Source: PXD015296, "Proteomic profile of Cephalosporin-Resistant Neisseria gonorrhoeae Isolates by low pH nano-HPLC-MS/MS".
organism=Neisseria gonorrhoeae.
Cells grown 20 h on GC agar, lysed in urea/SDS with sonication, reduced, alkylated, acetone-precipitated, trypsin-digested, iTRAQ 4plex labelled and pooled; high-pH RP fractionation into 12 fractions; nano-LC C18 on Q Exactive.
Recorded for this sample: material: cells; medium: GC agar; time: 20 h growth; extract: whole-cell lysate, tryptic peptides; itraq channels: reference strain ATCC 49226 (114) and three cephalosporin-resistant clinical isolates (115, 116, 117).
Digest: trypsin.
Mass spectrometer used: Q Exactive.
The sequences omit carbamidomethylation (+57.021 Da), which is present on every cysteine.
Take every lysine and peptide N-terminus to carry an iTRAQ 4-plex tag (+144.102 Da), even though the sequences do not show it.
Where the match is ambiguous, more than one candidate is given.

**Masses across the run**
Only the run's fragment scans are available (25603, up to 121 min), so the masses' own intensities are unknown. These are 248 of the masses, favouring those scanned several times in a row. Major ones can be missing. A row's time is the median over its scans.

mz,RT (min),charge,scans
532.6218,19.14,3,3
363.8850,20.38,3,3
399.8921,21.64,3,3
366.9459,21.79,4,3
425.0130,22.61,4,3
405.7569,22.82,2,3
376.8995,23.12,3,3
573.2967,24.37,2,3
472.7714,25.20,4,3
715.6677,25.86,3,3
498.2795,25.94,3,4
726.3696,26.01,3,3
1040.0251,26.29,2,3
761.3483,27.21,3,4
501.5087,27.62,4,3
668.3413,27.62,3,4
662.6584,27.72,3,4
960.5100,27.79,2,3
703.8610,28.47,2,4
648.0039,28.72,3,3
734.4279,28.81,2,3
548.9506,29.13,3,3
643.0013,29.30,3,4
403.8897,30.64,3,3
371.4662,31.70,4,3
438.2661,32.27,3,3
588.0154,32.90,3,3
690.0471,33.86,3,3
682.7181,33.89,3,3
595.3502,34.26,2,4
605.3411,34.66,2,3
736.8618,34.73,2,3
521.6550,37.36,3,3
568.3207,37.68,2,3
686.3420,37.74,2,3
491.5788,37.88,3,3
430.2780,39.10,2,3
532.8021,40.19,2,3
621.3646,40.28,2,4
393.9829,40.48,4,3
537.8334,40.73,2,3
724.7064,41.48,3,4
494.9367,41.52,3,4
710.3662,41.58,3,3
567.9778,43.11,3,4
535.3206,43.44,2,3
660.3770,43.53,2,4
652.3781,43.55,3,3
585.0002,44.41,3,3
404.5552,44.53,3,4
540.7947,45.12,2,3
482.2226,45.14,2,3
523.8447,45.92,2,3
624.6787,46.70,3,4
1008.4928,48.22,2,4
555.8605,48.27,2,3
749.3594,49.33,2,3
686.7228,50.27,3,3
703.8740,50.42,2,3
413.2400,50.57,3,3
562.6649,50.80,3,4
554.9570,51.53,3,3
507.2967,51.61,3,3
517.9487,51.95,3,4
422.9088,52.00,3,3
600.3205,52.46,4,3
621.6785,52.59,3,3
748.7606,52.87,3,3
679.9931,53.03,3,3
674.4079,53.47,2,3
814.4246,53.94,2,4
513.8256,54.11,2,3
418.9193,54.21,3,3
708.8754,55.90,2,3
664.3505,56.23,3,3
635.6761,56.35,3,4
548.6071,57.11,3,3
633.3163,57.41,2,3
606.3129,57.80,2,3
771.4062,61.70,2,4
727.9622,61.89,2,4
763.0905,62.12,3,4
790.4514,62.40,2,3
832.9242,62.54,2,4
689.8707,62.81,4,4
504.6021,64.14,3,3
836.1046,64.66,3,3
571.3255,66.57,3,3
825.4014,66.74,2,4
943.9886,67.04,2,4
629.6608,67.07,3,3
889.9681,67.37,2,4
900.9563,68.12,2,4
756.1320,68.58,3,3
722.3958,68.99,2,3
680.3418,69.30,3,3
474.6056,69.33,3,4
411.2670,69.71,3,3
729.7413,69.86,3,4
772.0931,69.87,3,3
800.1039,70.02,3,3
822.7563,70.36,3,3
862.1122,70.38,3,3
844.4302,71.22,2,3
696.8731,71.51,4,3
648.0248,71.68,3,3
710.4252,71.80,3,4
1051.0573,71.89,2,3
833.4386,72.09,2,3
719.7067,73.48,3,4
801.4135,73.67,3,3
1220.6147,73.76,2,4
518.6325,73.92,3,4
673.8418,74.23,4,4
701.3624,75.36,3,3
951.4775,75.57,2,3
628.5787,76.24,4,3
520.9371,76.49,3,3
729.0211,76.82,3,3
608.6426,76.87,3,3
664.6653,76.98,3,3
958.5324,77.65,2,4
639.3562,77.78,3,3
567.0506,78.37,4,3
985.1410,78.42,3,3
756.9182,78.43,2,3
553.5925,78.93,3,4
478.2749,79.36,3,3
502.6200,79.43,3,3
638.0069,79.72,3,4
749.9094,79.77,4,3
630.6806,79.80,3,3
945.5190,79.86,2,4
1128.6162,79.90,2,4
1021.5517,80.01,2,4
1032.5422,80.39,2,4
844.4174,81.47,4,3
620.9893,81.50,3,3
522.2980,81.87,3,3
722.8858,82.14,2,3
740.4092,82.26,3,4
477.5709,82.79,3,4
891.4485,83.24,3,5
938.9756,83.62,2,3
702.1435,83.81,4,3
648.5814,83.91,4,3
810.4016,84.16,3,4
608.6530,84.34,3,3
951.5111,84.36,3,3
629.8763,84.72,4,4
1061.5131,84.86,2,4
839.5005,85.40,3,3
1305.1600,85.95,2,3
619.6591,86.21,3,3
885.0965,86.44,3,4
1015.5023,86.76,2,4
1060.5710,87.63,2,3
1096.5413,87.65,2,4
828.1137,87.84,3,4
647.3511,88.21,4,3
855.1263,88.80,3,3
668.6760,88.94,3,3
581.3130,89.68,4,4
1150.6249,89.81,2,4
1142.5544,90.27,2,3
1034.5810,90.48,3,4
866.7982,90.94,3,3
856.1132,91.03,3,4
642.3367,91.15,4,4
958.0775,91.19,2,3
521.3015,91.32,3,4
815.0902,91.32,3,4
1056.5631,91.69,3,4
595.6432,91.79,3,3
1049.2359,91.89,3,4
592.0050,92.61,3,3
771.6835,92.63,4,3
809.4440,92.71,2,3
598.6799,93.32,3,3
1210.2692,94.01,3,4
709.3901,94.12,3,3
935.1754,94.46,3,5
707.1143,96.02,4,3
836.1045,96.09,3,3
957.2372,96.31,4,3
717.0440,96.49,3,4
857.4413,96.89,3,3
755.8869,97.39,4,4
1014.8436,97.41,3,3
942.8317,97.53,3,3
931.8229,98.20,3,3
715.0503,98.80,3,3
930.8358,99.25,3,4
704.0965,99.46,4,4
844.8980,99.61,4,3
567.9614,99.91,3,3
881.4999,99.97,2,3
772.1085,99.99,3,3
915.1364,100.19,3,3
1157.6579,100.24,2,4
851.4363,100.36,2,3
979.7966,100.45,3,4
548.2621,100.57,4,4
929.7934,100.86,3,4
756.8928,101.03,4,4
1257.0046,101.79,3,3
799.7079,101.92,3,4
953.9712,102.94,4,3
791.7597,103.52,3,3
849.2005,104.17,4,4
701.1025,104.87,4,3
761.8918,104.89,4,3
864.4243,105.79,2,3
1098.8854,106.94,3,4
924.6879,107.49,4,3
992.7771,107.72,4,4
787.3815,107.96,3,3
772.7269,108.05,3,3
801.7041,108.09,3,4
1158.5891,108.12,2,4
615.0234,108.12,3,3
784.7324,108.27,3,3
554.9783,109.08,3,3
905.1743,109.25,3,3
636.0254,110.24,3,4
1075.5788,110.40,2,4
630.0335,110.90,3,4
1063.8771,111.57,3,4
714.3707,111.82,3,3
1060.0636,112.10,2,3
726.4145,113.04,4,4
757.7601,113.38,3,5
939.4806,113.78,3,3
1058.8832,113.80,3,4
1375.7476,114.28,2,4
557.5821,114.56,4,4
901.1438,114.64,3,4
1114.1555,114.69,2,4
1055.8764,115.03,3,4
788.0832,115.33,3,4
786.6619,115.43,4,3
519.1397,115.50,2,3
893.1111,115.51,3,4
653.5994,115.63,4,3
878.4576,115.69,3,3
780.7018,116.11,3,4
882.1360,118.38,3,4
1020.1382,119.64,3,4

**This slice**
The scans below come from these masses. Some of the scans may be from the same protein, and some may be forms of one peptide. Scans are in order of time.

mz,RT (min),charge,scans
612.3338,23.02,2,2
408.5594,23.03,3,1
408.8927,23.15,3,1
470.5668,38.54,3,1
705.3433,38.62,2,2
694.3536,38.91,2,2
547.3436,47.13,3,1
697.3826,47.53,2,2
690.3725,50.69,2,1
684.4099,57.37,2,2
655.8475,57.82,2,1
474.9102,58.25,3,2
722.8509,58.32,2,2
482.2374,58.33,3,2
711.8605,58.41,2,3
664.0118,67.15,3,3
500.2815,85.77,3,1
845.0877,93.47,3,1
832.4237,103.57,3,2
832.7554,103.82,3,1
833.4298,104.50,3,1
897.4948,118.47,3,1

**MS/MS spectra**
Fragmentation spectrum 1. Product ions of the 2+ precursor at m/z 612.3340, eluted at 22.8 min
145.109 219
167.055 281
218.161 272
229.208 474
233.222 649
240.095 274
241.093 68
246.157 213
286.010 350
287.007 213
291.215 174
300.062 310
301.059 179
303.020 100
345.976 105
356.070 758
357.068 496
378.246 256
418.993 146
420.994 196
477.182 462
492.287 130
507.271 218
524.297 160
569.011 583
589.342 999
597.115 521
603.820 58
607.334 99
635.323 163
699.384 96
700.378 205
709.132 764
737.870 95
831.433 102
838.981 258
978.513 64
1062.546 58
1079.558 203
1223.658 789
Peak assignments:
291.215	y1 +K
378.246	y2 +S
492.287	y3 +N
589.342	y4 +P
831.433	y6 +NQ
978.513	y7 +F
246.157	b1 +T
507.271	b3 +FN
635.323	b4 +Q
699.384	y5-18
700.378	y5-17
218.161	a1
607.334	a4
603.820	precursor-17^2+
1223.658	precursor
145.109	cleaved tag
Putative peptide: TFNQPNSK (99%)
Protein: PilC2 (Q51019)

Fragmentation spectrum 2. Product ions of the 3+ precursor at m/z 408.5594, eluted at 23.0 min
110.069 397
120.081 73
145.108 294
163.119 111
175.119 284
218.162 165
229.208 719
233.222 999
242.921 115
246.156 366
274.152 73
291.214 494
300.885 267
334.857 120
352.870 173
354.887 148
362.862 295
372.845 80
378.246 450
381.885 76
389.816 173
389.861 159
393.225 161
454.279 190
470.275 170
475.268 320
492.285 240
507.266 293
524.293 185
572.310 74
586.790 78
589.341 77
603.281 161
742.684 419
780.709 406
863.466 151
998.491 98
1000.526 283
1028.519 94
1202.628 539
The same neutral mass as scan 1, at another charge and at about the same time. Recurring here: that scan's b1, b3, y1, y2, y3 and y4.
Peak assignments:
291.214	y1 +K
378.246	y2 +S
492.285	y3 +N
589.341	y4 +P
246.156	b1 +T
393.225	b2 +F
507.266	b3 +N
572.310	y4-17
218.162	a1
120.081	imm(F)
145.108	cleaved tag
Putative peptide: TFNQPNSK (99%)
Protein: PilC2 (Q51019)

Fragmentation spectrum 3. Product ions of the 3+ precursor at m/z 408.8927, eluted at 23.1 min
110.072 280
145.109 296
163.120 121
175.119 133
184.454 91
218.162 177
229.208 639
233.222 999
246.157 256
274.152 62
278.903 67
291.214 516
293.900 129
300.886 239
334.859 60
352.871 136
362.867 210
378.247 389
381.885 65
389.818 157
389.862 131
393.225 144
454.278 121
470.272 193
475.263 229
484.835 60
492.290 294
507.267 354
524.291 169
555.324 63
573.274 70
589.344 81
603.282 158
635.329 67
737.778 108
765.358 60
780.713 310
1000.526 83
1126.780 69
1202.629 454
Peak assignments:
291.214	y1 +K
378.247	y2 +S
492.290	y3 +N
589.344	y4 +P
246.157	b1 +T
393.225	b2 +F
507.267	b3 +N
635.329	b4 +Q
475.263	y3-17
218.162	a1
145.109	cleaved tag
Putative peptide: TFNQPNSK via the M+1 peak (99%)
Protein: PilC2 (Q51019)

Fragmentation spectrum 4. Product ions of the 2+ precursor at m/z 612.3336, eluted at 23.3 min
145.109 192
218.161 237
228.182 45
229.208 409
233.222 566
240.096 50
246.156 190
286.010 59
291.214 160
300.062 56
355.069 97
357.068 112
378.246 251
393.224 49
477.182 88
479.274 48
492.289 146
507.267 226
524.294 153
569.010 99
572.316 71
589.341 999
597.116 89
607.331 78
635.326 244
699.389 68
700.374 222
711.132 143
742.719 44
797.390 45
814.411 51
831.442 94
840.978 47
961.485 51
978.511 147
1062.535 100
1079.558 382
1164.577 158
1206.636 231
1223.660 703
The same precursor as scan 1. Recurring here: scan 1's b3, b4, y1, y2, y3, y4, y6 and y7.
Peak assignments:
291.214	y1 +K
378.246	y2 +S
492.289	y3 +N
589.341	y4 +P
831.442	y6 +NQ
978.511	y7 +F
246.156	b1 +T
393.224	b2 +F
507.267	b3 +N
635.326	b4 +Q
572.316	y4-17
699.389	y5-18
700.374	y5-17
814.411	y6-17
961.485	y7-17
218.161	a1
479.274	a3
607.331	a4
1223.660	precursor
145.109	cleaved tag
Putative peptide: TFNQPNSK (99%)
Protein: PilC2 (Q51019)

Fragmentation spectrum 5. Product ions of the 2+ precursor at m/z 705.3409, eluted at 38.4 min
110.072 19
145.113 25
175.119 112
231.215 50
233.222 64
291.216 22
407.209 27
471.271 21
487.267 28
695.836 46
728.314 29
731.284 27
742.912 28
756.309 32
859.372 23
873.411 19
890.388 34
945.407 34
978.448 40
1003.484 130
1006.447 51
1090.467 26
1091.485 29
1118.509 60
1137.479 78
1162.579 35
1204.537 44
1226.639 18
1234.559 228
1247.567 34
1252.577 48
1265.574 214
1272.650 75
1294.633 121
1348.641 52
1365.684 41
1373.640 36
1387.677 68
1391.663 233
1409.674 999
Peak assignments:
291.216	y1 +K
1003.484	y8
1118.509	y9 +D
407.209	b2 +FD
945.407	b7
1409.674	precursor
Putative peptide: FDLSNSDSSK with a sodium ion in place of a proton (+21.982 Da) (unlocalised) (40%)
Protein: PilC2 (Q51019), if the peptide is right

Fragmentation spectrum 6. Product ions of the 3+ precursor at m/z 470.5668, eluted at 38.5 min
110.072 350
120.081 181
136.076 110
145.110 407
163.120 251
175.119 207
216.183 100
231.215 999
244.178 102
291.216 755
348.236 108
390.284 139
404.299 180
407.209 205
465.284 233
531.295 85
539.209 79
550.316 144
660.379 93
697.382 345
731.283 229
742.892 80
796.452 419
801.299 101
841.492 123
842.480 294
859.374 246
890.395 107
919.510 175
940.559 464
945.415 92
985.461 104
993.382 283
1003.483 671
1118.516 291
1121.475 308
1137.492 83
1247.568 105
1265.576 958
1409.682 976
Peak assignments:
291.216	y1 +K
465.284	y3 +SS
890.395	y7
1003.483	y8 +L
1118.516	y9 +D
407.209	b2 +FD
945.415	b7
985.461	y8-18
1409.682	precursor
120.081	imm(F)
145.110	cleaved tag
Putative peptide: FDLSNSDSSK + a sodium ion in place of a proton (+21.982 Da) (site open) (90%)
Protein: PilC2 (Q51019)

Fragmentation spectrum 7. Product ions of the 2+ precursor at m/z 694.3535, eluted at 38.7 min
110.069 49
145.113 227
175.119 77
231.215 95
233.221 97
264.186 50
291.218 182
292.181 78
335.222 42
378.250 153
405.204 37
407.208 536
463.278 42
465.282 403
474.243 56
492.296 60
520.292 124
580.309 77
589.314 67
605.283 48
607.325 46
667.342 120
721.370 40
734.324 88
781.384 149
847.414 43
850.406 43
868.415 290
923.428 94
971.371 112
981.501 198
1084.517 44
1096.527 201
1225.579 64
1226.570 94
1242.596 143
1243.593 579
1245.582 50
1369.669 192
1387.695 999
Relative to scan 6, the neutral mass is about 21.99 Da lighter. The peaks in common include that scan's b2, y1 and y3. Shifted by that mass: that scan's b7 to 923.428, y7 to 868.415, y8 to 981.501, y9 to 1096.527.
Peak assignments:
291.218	y1 +K
378.250	y2 +S
465.282	y3 +S
580.309	y4 +D
667.342	y5 +S
781.384	y6 +N
868.415	y7 +S
981.501	y8 +L
1096.527	y9 +D
292.181	b1 +F
407.208	b2 +D
520.292	b3 +L
607.325	b4 +S
721.370	b5 +N
923.428	b7 +SD
850.406	y7-18
589.314	b4-18
264.186	a1
492.296	a3
1387.695	precursor
Putative peptide: FDLSNSDSSK (99%)
Protein: PilC2 (Q51019)

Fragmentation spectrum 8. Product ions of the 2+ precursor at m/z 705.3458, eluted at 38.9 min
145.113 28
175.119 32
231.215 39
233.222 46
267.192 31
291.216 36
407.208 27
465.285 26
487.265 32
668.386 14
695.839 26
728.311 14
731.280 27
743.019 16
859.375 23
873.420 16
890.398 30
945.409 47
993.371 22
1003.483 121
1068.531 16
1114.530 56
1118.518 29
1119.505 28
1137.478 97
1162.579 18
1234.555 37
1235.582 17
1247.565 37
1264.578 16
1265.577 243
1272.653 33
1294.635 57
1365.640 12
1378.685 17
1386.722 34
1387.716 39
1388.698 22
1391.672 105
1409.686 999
Peak assignments:
291.216	y1 +K
465.285	y3 +SS
890.398	y7
1003.483	y8 +L
1118.518	y9 +D
407.208	b2 +FD
945.409	b7
1409.686	precursor
Putative peptide: FDLSNSDSSK and a sodium ion in place of a proton (+21.982 Da), position not fixed by the fragments (40%)
Protein: PilC2 (Q51019), if the peptide is right

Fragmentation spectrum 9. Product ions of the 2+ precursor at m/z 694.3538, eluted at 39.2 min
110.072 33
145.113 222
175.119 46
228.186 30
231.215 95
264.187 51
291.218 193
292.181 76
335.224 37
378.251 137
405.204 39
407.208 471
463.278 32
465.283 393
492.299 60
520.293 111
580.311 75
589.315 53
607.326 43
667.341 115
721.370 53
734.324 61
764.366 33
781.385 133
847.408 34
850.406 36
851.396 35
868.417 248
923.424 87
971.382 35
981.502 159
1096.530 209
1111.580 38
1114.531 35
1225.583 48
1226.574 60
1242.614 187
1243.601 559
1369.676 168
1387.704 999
The same precursor as scan 7. The peaks in common include that scan's y2, y3, y4, y5, y6, y7, y8 and y9.
Peak assignments:
291.218	y1 +K
378.251	y2 +S
465.283	y3 +S
580.311	y4 +D
667.341	y5 +S
781.385	y6 +N
868.417	y7 +S
981.502	y8 +L
1096.530	y9 +D
292.181	b1 +F
407.208	b2 +D
520.293	b3 +L
607.326	b4 +S
721.370	b5 +N
923.424	b7 +SD
764.366	y6-17
850.406	y7-18
851.396	y7-17
589.315	b4-18
264.187	a1
492.299	a3
1387.704	precursor
Putative peptide: FDLSNSDSSK (99%)
Protein: PilC2 (Q51019)

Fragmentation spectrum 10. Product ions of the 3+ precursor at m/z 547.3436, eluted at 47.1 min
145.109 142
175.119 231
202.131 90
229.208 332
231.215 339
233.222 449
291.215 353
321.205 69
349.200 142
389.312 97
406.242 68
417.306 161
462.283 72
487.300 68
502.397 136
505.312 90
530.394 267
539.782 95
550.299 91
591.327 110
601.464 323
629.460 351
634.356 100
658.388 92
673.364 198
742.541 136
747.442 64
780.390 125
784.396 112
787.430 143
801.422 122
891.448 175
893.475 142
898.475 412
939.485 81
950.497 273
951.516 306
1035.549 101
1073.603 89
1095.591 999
Peak assignments:
175.119	y1 +R
487.300	y4 +NVV
673.364	y6 +GE
801.422	y7 +Q
898.475	y8 +P
417.306	b1 +K
530.394	b2 +L
629.460	b3 +V
742.541	b4 +L
784.396	y7-17
389.312	a1
502.397	a2
601.464	a3
145.109	cleaved tag
Putative peptide: KLVLPQGENVVR (99%)
Protein: Methyltransferase (E8M63_07640, A0AAX2TPB2)
Probable co-eluting peptide: GFIEVDK, 2+, precursor 548.32. Ions: y1 291.215, b2 349.200, y2 406.242, b3 462.283, y3 505.312, b4 591.327, y4 634.356, y5 747.442

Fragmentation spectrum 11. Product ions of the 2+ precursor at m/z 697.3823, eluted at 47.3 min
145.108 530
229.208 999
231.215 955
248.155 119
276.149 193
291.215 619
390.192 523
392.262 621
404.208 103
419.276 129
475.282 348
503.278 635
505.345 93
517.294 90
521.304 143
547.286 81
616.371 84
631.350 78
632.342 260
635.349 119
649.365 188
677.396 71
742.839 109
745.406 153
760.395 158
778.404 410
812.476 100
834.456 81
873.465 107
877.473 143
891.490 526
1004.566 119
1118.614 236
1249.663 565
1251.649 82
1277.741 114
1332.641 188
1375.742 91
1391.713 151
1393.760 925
Peak assignments:
291.215	y1 +K
392.262	y2 +T
505.345	y3 +I
677.396	y5 +GD
877.473	y7 +AE
1118.614	y9 +QI
276.149	b1 +M
404.208	b2 +Q
517.294	b3 +I
248.155	a1
1393.760	precursor
145.108	cleaved tag
Putative peptide: MQIAEGDITK (99%)
Protein: MacA (ESCNG_240018, A0AB74ET15)

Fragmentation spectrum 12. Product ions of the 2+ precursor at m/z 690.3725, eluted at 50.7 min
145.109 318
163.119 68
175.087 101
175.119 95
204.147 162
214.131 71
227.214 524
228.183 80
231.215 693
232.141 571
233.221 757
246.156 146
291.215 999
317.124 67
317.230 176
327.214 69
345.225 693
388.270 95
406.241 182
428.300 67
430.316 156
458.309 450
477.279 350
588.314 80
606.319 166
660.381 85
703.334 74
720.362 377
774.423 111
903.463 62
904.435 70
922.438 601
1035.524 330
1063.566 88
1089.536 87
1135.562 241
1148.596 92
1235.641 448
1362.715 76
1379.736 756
Peak assignments:
291.215	y1 +K
922.438	y6
1035.524	y7 +I
232.141	b1 +S
345.225	b2 +I
458.309	b3 +I
1089.536	b8
327.214	b2-18
204.147	a1
317.230	a2
430.316	a3
1379.736	precursor
145.109	cleaved tag
Putative peptide: SIIPGCMWK (55%)

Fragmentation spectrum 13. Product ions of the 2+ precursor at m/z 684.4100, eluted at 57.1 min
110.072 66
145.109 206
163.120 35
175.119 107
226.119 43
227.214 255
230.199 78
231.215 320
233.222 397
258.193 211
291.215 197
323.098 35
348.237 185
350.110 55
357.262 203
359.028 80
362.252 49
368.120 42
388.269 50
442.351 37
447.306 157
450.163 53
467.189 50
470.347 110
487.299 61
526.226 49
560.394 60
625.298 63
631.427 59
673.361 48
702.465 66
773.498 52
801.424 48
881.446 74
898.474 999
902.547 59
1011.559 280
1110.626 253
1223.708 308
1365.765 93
Compared with scan 10, this peptide measures about 272.20 Da lighter. The peaks in common include scan 10's y1, y4, y6, y7 and y8. Shifted by that mass: that scan's b2 to 258.193 (b1 here), b3 to 357.262 (b2 here), b4 to 470.347 (b3 here).
Peak assignments:
175.119	y1 +R
487.299	y4 +NVV
673.361	y6 +GE
801.424	y7 +Q
898.474	y8 +P
1011.559	y9 +L
1110.626	y10 +V
258.193	b1 +L
357.262	b2 +V
470.347	b3 +L
881.446	y8-17
230.199	a1
442.351	a3
226.119	int. PQ
526.226	int. PQGEN
625.298	int. PQGENV
145.109	cleaved tag
Putative peptide: LVLPQGENVVR (99%)
Protein: Methyltransferase (E8M63_07640, A0AAX2TPB2)

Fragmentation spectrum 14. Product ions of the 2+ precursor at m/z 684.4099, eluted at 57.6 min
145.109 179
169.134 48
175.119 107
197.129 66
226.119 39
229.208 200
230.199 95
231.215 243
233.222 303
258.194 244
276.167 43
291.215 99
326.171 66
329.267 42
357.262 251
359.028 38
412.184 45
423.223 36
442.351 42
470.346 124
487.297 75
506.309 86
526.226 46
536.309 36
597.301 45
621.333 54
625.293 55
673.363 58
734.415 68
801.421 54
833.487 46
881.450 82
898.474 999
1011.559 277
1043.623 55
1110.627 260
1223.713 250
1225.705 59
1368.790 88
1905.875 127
Same precursor as scan 13. The peaks in common include scan 13's b3, y1, y4, y6, y7, y8, y9 and y10.
Peak assignments:
175.119	y1 +R
487.297	y4 +NVV
673.363	y6 +GE
801.421	y7 +Q
898.474	y8 +P
1011.559	y9 +L
1110.627	y10 +V
258.194	b1 +L
357.262	b2 +V
470.346	b3 +L
881.450	y8-17
230.199	a1
329.267	a2
442.351	a3
226.119	int. PQ
412.184	int. PQGE
526.226	int. PQGEN
625.293	int. PQGENV
145.109	cleaved tag
Putative peptide: LVLPQGENVVR (99%)
Protein: Methyltransferase (E8M63_07640, A0AAX2TPB2)

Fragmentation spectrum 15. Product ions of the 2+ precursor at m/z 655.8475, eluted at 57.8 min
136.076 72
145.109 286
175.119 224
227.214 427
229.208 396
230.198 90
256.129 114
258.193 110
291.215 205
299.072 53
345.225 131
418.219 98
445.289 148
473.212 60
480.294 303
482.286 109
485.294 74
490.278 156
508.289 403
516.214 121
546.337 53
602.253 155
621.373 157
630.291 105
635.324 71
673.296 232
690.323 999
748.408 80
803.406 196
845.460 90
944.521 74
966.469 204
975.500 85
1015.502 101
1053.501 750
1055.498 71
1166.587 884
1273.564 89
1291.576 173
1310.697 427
Peak assignments:
175.119	y1 +R
690.323	y6
803.406	y7 +I
966.469	y8 +Y
1053.501	y9 +S
258.193	b1 +L
345.225	b2 +S
508.289	b3 +Y
621.373	b4 +I
673.296	y6-17
490.278	b3-18
230.198	a1
480.294	a3
256.129	int. PGT
516.214	int. PGTME
136.076	imm(Y)
145.109	cleaved tag
Putative peptide: LSYIPGTMER (99%)
Protein: PilC2 (Q51019)

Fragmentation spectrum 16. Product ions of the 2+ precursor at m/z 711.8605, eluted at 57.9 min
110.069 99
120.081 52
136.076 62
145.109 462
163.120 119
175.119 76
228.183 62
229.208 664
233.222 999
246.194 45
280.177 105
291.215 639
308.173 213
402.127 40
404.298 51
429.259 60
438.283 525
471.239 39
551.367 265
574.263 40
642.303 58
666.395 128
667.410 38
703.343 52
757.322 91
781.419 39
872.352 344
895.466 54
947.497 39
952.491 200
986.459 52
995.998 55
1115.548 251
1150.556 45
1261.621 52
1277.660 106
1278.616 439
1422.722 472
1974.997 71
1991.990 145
Peak assignments:
291.215	y1 +K
438.283	y2 +F
551.367	y3 +I
666.395	y4 +D
781.419	y5 +D
895.466	y6 +N
952.491	y7 +G
1115.548	y8 +Y
308.173	b1 +Y
471.239	b2 +Y
642.303	b4 +GN
757.322	b5 +D
872.352	b6 +D
280.177	a1
703.343	precursor-17^2+
1422.722	precursor
402.127	int. GNDD
120.081	imm(F)
136.076	imm(Y)
145.109	cleaved tag
Putative peptide: YYGNDDIFK (99%)
Protein: PilC2 (Q51019)

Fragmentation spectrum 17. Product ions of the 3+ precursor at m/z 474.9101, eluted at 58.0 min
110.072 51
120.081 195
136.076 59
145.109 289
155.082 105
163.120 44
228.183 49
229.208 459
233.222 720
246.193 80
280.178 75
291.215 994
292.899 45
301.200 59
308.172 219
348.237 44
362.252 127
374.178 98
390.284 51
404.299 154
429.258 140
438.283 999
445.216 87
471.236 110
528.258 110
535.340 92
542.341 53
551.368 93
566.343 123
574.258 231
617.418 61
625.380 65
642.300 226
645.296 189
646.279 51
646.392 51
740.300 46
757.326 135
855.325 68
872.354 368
Same neutral mass as scan 16, at another charge and at about the same time. Recurring here: that scan's b1, b2, b4, b5, b6, y1, y2 and y3.
Peak assignments:
291.215	y1 +K
438.283	y2 +F
551.368	y3 +I
308.172	b1 +Y
471.236	b2 +Y
528.258	b3 +G
642.300	b4 +N
757.326	b5 +D
872.354	b6 +D
740.300	b5-17
855.325	b6-17
280.178	a1
120.081	imm(F)
136.076	imm(Y)
145.109	cleaved tag
Putative peptide: YYGNDDIFK (99%)
Protein: PilC2 (Q51019)

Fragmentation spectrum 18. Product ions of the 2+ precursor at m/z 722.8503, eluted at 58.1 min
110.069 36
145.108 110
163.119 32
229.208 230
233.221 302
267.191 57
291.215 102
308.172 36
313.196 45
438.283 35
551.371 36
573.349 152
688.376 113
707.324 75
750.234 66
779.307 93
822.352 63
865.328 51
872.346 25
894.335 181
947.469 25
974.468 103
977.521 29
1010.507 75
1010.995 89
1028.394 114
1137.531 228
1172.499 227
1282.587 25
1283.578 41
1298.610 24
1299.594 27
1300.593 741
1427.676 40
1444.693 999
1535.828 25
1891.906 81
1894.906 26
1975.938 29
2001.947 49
Compared with scan 17, the neutral mass is about 21.98 Da heavier. Shared peaks include scan 17's b1, y1, y2 and y3. Shifted by that mass: scan 17's b5 to 779.307, b6 to 894.335.
Peak assignments:
291.215	y1 +K
438.283	y2 +F
551.371	y3 +I
974.468	y7
1137.531	y8 +Y
308.172	b1 +Y
779.307	b5
894.335	b6 +D
1444.693	precursor
145.108	cleaved tag
Putative peptide: YYGNDDIFK with a sodium ion in place of a proton (+21.982 Da) (unlocalised) (90%)
Protein: PilC2 (Q51019)

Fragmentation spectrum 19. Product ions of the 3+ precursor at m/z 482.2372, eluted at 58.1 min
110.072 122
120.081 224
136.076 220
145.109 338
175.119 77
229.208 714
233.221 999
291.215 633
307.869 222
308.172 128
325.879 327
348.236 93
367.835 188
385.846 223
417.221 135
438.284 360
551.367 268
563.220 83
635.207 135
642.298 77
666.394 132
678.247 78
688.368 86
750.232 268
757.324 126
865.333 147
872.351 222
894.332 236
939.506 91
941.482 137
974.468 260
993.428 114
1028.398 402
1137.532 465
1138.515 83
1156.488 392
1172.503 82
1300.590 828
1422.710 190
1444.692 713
The same neutral mass as scan 18, in a different charge state and at about the same time. A modification may sit on another residue here, which would move the fragments between the two sites. Recurring here: scan 18's b1, b6, y1, y2, y3, y7 and y8.
Peak assignments:
291.215	y1 +K
438.284	y2 +F
551.367	y3 +I
688.368	y4 +D(+21.98)
974.468	y7 +GND
1137.532	y8 +Y
308.172	b1 +Y
642.298	b4 +YGN
757.324	b5 +D
894.332	b6 +D(+21.98)
1444.692	precursor
120.081	imm(F)
136.076	imm(Y)
145.109	cleaved tag
Putative peptide: YYGNDDIFK and a sodium ion in place of a proton (+21.982 Da), position not fixed by the fragments (90%)
Protein: PilC2 (Q51019)

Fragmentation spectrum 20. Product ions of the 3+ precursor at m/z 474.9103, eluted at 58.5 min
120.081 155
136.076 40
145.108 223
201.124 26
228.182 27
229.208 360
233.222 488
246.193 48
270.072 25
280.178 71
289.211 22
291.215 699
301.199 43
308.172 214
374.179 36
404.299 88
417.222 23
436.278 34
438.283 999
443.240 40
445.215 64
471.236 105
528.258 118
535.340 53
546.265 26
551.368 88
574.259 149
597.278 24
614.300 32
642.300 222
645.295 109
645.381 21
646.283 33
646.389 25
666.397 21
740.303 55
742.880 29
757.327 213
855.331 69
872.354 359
The same precursor as scan 17. Shared peaks include that scan's b2, b3, b4, b5, b6, y1, y2 and y3.
Peak assignments:
291.215	y1 +K
438.283	y2 +F
551.368	y3 +I
666.397	y4 +D
308.172	b1 +Y
471.236	b2 +Y
528.258	b3 +G
642.300	b4 +N
757.327	b5 +D
872.354	b6 +D
740.303	b5-17
855.331	b6-17
280.178	a1
443.240	a2
120.081	imm(F)
136.076	imm(Y)
145.108	cleaved tag
Putative peptide: YYGNDDIFK (99%)
Protein: PilC2 (Q51019)

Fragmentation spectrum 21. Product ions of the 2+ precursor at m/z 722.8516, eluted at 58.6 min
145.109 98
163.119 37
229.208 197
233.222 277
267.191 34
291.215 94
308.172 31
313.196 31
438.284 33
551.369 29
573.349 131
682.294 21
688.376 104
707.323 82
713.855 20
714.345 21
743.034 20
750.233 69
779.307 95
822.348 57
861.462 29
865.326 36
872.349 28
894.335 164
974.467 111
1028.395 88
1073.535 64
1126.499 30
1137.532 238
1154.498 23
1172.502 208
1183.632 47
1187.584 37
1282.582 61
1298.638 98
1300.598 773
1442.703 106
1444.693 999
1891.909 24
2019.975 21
Same neutral mass as scan 19, in a different charge state. A modification may sit on another residue here, which would move the fragments between the two sites. Shared peaks include that scan's b1, b6, y1, y2, y3, y7 and y8.
Peak assignments:
291.215	y1 +K
438.284	y2 +F
551.369	y3 +I
974.467	y7
1137.532	y8 +Y
308.172	b1 +Y
779.307	b5
894.335	b6 +D
1154.498	b8 +IF
1126.499	a8
714.345	precursor-17^2+
1444.693	precursor
145.109	cleaved tag
Putative peptide: YYGNDDIFK with a sodium ion in place of a proton (+21.982 Da); the site is not settled (90%)
Protein: PilC2 (Q51019)

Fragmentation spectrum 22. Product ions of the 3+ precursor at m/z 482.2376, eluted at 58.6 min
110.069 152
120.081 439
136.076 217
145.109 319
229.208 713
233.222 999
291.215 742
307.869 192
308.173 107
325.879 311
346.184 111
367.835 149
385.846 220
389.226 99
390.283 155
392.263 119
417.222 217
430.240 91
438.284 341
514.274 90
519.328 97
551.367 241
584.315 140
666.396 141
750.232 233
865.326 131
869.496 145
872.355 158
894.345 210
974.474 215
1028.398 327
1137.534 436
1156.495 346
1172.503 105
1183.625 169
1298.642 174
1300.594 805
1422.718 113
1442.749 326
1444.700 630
Same precursor as scan 19. Recurring here: scan 19's b1, b6, y1, y2, y3, y7 and y8.
Peak assignments:
291.215	y1 +K
438.284	y2 +F
551.367	y3 +I
974.474	y7
1137.534	y8 +Y
308.173	b1 +Y
894.345	b6
1444.700	precursor
120.081	imm(F)
136.076	imm(Y)
145.109	cleaved tag
Putative peptide: YYGNDDIFK, carrying a sodium ion in place of a proton (+21.982 Da) at an undetermined site (90%)
Protein: PilC2 (Q51019)

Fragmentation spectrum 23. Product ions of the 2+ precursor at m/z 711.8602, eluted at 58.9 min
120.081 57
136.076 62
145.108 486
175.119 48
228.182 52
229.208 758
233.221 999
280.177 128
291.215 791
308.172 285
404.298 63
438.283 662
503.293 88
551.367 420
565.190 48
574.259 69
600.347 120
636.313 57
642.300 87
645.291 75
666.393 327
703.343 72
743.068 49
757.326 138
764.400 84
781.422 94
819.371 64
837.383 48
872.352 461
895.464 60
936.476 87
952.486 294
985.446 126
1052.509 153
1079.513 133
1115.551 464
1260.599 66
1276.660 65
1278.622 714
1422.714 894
Same precursor as scan 16. Shared peaks include that scan's y1, y2, y3, y4, y5, y6, y7 and y8.
Peak assignments:
291.215	y1 +K
438.283	y2 +F
551.367	y3 +I
666.393	y4 +D
781.422	y5 +D
895.464	y6 +N
952.486	y7 +G
1115.551	y8 +Y
308.172	b1 +Y
642.300	b4 +YGN
757.326	b5 +D
872.352	b6 +D
985.446	b7 +I
764.400	y5-17
280.177	a1
703.343	precursor-17^2+
1422.714	precursor
120.081	imm(F)
136.076	imm(Y)
145.108	cleaved tag
Putative peptide: YYGNDDIFK (99%)
Protein: PilC2 (Q51019)

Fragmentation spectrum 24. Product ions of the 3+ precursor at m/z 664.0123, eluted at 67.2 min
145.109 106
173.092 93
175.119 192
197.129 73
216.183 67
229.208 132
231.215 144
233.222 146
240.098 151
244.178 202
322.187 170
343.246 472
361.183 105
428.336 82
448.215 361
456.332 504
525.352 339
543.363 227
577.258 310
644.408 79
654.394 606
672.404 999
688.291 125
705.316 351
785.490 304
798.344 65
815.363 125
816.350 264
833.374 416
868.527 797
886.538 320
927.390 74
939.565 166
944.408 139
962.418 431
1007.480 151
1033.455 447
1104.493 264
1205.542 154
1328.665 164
Peak assignments:
175.119	y1 +R
361.183	y3 +GE
448.215	y4 +S
577.258	y5 +E
705.316	y6 +Q
833.374	y7 +Q
962.418	y8 +E
1033.455	y9 +A
1104.493	y10 +A
1205.542	y11 +T
244.178	b1 +V
343.246	b2 +V
456.332	b3 +I
543.363	b4 +S
672.404	b5 +E
785.490	b6 +I
886.538	b7 +T
688.291	y6-17
815.363	y7-18
816.350	y7-17
944.408	y8-18
525.352	b4-18
654.394	b5-18
868.527	b7-18
939.565	b8-18
216.183	a1
428.336	a3
644.408	a5
173.092	int. TA
145.109	cleaved tag
Putative peptide: VVISEITAAEQQESGER (99%)
Protein: MacA (ESCNG_240018, A0AB74ET15)

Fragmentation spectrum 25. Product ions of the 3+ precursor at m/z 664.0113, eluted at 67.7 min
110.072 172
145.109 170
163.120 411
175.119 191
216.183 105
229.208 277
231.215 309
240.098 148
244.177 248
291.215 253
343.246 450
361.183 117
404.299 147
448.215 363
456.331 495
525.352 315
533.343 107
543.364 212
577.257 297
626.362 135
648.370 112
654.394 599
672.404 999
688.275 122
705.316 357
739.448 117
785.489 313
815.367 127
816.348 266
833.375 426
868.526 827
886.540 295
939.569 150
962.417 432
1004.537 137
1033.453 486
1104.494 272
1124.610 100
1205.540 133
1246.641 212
The same precursor as scan 24. Recurring here: scan 24's y4, y5, y6, y7, y8, y9, y10 and y11.
Peak assignments:
175.119	y1 +R
361.183	y3 +GE
448.215	y4 +S
577.257	y5 +E
705.316	y6 +Q
833.375	y7 +Q
962.417	y8 +E
1033.453	y9 +A
1104.494	y10 +A
1205.540	y11 +T
244.177	b1 +V
343.246	b2 +V
456.331	b3 +I
543.364	b4 +S
672.404	b5 +E
785.489	b6 +I
886.540	b7 +T
815.367	y7-18
816.348	y7-17
525.352	b4-18
654.394	b5-18
868.526	b7-18
939.569	b8-18
216.183	a1
145.109	cleaved tag
Putative peptide: VVISEITAAEQQESGER (99%)
Protein: MacA (ESCNG_240018, A0AB74ET15)

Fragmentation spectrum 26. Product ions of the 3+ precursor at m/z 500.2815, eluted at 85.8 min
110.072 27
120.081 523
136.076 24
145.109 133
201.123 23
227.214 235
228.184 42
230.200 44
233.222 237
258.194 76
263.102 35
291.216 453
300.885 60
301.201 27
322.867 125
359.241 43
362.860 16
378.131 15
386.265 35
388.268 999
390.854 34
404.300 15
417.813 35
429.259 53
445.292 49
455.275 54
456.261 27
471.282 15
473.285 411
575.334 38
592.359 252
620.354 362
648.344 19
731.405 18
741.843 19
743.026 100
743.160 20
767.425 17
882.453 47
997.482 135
Peak assignments: nothing assigned
Putative peptide: not identified

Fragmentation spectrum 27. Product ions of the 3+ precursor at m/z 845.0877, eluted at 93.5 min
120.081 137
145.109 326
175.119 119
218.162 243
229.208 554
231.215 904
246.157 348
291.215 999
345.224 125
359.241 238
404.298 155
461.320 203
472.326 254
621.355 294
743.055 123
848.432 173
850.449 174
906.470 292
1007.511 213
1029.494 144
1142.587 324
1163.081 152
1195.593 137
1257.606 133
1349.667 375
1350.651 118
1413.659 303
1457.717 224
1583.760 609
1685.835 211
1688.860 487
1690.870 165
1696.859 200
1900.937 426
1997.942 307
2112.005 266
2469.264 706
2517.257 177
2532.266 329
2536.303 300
Peak assignments:
291.215	y1 +K
404.298	y2 +I
461.320	y3 +G
621.355	y4 +C
906.470	y7 +GPM
1007.511	y8 +T
1257.606	y10 +D(+21.98)I
1457.717	y12 +SL
1685.835	y14 +LD
246.157	b1 +T
359.241	b2 +L
472.326	b3 +L
848.432	b6 +M(+15.99)ND
1413.659	b11
1997.942	y17-64
1349.667	b11-64
218.162	a1
145.109	cleaved tag
Putative peptide: TLLM(+15.99)NDLDSLDITGPMCGIK with a sodium ion in place of a proton (+21.982 Da) (unlocalised) (90%)
Protein: PilC2 (Q51019)

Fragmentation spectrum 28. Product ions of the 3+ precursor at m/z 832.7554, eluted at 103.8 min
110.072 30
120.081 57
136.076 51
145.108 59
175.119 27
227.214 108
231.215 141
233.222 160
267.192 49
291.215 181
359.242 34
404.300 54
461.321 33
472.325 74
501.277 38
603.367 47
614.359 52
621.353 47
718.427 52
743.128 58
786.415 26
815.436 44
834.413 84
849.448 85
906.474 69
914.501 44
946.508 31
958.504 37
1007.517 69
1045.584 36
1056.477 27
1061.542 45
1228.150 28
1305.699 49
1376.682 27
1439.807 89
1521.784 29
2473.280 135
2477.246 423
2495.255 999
Relative to scan 27, this peptide measures about 37.00 Da lighter. Recurring here: scan 27's b2, b3, y1, y2, y3, y4, y7 and y8. Moved by the same mass: that scan's b11 to 1376.682.
Peak assignments:
291.215	y1 +K
404.300	y2 +I
461.321	y3 +G
621.353	y4 +C
849.448	y6 +PM
906.474	y7 +G
1007.517	y8 +T
359.242	b2 +TL
472.325	b3 +L
603.367	b4 +M
946.508	b7 +N(+0.98)DL
1061.542	b8 +D
1376.682	b11 +SLD
145.108	cleaved tag
Putative peptide: TLLMN(+0.98)DLDSLDITGPMCGIK (95%)
Protein: PilC2 (Q51019)

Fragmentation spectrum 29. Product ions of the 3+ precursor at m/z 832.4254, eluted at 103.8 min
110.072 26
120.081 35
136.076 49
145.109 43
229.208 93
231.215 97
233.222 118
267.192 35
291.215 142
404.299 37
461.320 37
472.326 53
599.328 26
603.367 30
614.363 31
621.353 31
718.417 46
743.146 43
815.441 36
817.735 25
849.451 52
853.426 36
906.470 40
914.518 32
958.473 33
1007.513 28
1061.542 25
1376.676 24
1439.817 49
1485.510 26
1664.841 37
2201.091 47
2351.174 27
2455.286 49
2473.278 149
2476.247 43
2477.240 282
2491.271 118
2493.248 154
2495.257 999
Against scan 28, this peptide measures about 0.99 Da lighter. Recurring here: that scan's b4, y1, y2, y3, y4, y6, y7 and y8.
Peak assignments:
291.215	y1 +K
404.299	y2 +I
461.320	y3 +G
621.353	y4 +C
849.451	y6 +PM
906.470	y7 +G
1007.513	y8 +T
472.326	b3 +TLL
603.367	b4 +M
145.109	cleaved tag
Putative peptide: TLLMNDLDSLDITGPMCGIK (90%)
Protein: PilC2 (Q51019)

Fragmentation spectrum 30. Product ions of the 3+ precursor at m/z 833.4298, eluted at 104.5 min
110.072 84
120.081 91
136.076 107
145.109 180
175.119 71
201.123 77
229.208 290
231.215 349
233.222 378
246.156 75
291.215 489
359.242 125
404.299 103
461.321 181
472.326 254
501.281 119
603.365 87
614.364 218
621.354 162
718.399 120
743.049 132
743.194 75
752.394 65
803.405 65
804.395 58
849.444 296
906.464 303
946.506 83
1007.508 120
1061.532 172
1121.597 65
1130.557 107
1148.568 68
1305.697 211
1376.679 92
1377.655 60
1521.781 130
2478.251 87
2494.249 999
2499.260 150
Peak assignments:
291.215	y1 +K
404.299	y2 +I
461.321	y3 +G
621.354	y4 +C
752.394	y5 +M
849.444	y6 +P
906.464	y7 +G
1007.508	y8 +T
246.156	b1 +T
359.242	b2 +L
472.326	b3 +L
603.365	b4 +M
718.399	b5 +N(+0.98)
946.506	b7 +DL
1061.532	b8 +D
1148.568	b9 +S
1376.679	b11 +LD
1130.557	b9-18
201.123	int. SL
145.109	cleaved tag
Putative peptide: TLLMN(+0.98)DLDSLDITGPMCGIK via the M+2 peak (90%)
Protein: PilC2 (Q51019)

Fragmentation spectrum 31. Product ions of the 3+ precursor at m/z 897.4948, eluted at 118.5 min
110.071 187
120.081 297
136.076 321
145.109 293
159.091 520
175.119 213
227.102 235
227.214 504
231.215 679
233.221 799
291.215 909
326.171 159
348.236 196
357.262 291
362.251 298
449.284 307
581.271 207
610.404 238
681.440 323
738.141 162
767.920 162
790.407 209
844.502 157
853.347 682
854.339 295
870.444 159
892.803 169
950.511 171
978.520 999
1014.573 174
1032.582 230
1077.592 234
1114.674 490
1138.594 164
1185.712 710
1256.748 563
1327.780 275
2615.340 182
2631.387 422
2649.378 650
Peak assignments:
291.215	y1 +K
790.407	b7
145.109	cleaved tag
Putative peptide: TVSATGEISPSNLVSVGAQASGQIK via the M+1 peak (60%); alternatively WAVQETLAVQDQNKRSAADK (15%)
Protein: MacA (ESCNG_240018, A0AB74ET15), if the peptide is right

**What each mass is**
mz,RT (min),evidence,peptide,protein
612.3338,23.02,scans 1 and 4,TFNQPNSK,PilC2 (Q51019)
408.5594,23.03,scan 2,TFNQPNSK,PilC2 (Q51019)
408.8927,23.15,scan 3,TFNQPNSK via the M+1 peak,PilC2 (Q51019)
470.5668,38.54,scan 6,FDLSNSDSSK with a sodium ion in place of a proton (+21.982 Da) (unlocalised),PilC2 (Q51019)
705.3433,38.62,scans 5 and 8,"FDLSNSDSSK, carrying a sodium ion in place of a proton (+21.982 Da) at an undetermined site (only a guess)","PilC2 (Q51019), if the peptide is right"
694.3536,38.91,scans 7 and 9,FDLSNSDSSK,PilC2 (Q51019)
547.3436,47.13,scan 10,KLVLPQGENVVR,Methyltransferase (A0AAX2TPB2)
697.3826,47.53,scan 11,MQIAEGDITK,MacA (A0AB74ET15)
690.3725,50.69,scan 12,SIIPGCMWK (uncertain),-
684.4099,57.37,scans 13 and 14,LVLPQGENVVR,Methyltransferase (A0AAX2TPB2)
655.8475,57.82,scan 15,LSYIPGTMER,PilC2 (Q51019)
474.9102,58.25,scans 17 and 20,YYGNDDIFK,PilC2 (Q51019)
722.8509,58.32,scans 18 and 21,YYGNDDIFK with a sodium ion in place of a proton (+21.982 Da) (unlocalised),PilC2 (Q51019)
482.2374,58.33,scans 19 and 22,"YYGNDDIFK, carrying a sodium ion in place of a proton (+21.982 Da) at an undetermined site",PilC2 (Q51019)
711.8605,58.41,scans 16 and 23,YYGNDDIFK,PilC2 (Q51019)
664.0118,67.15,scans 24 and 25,VVISEITAAEQQESGER,MacA (A0AB74ET15)
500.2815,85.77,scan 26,unlabelled,-
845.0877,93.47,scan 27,TLLM(+15.99)NDLDSLDITGPMCGIK with a sodium ion in place of a proton (+21.982 Da) (unlocalised),PilC2 (Q51019)
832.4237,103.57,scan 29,TLLMNDLDSLDITGPMCGIK,PilC2 (Q51019)
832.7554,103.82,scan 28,TLLMN(+0.98)DLDSLDITGPMCGIK,PilC2 (Q51019)
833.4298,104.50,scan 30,TLLMN(+0.98)DLDSLDITGPMCGIK via the M+2 peak,PilC2 (Q51019)
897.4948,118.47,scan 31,TVSATGEISPSNLVSVGAQASGQIK via the M+1 peak (uncertain),"MacA (A0AB74ET15), if the peptide is right"

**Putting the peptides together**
- Scans 1, 2, 3, 4, 6, 7, 9, 15, 16, 17, 18, 19, 20, 21, 22, 23, 27, 28, 29 and 30: 5 peptides of PilC2 (Q51019). These scans cover residues 477-493, 561-570, 763-772 and 1022-1041 of its 1050 residues. Scans 5 and 8 may belong here too.
- Scans 10, 13 and 14: 2 peptides of Methyltransferase (E8M63_07640, A0AAX2TPB2). These scans cover residues 246-257 of its 262 residues.
- Scans 11, 24 and 25: 2 peptides of MacA (ESCNG_240018, A0AB74ET15). These scans cover residues 224-233 and 368-384 of its 392 residues. Scan 31 may belong here too.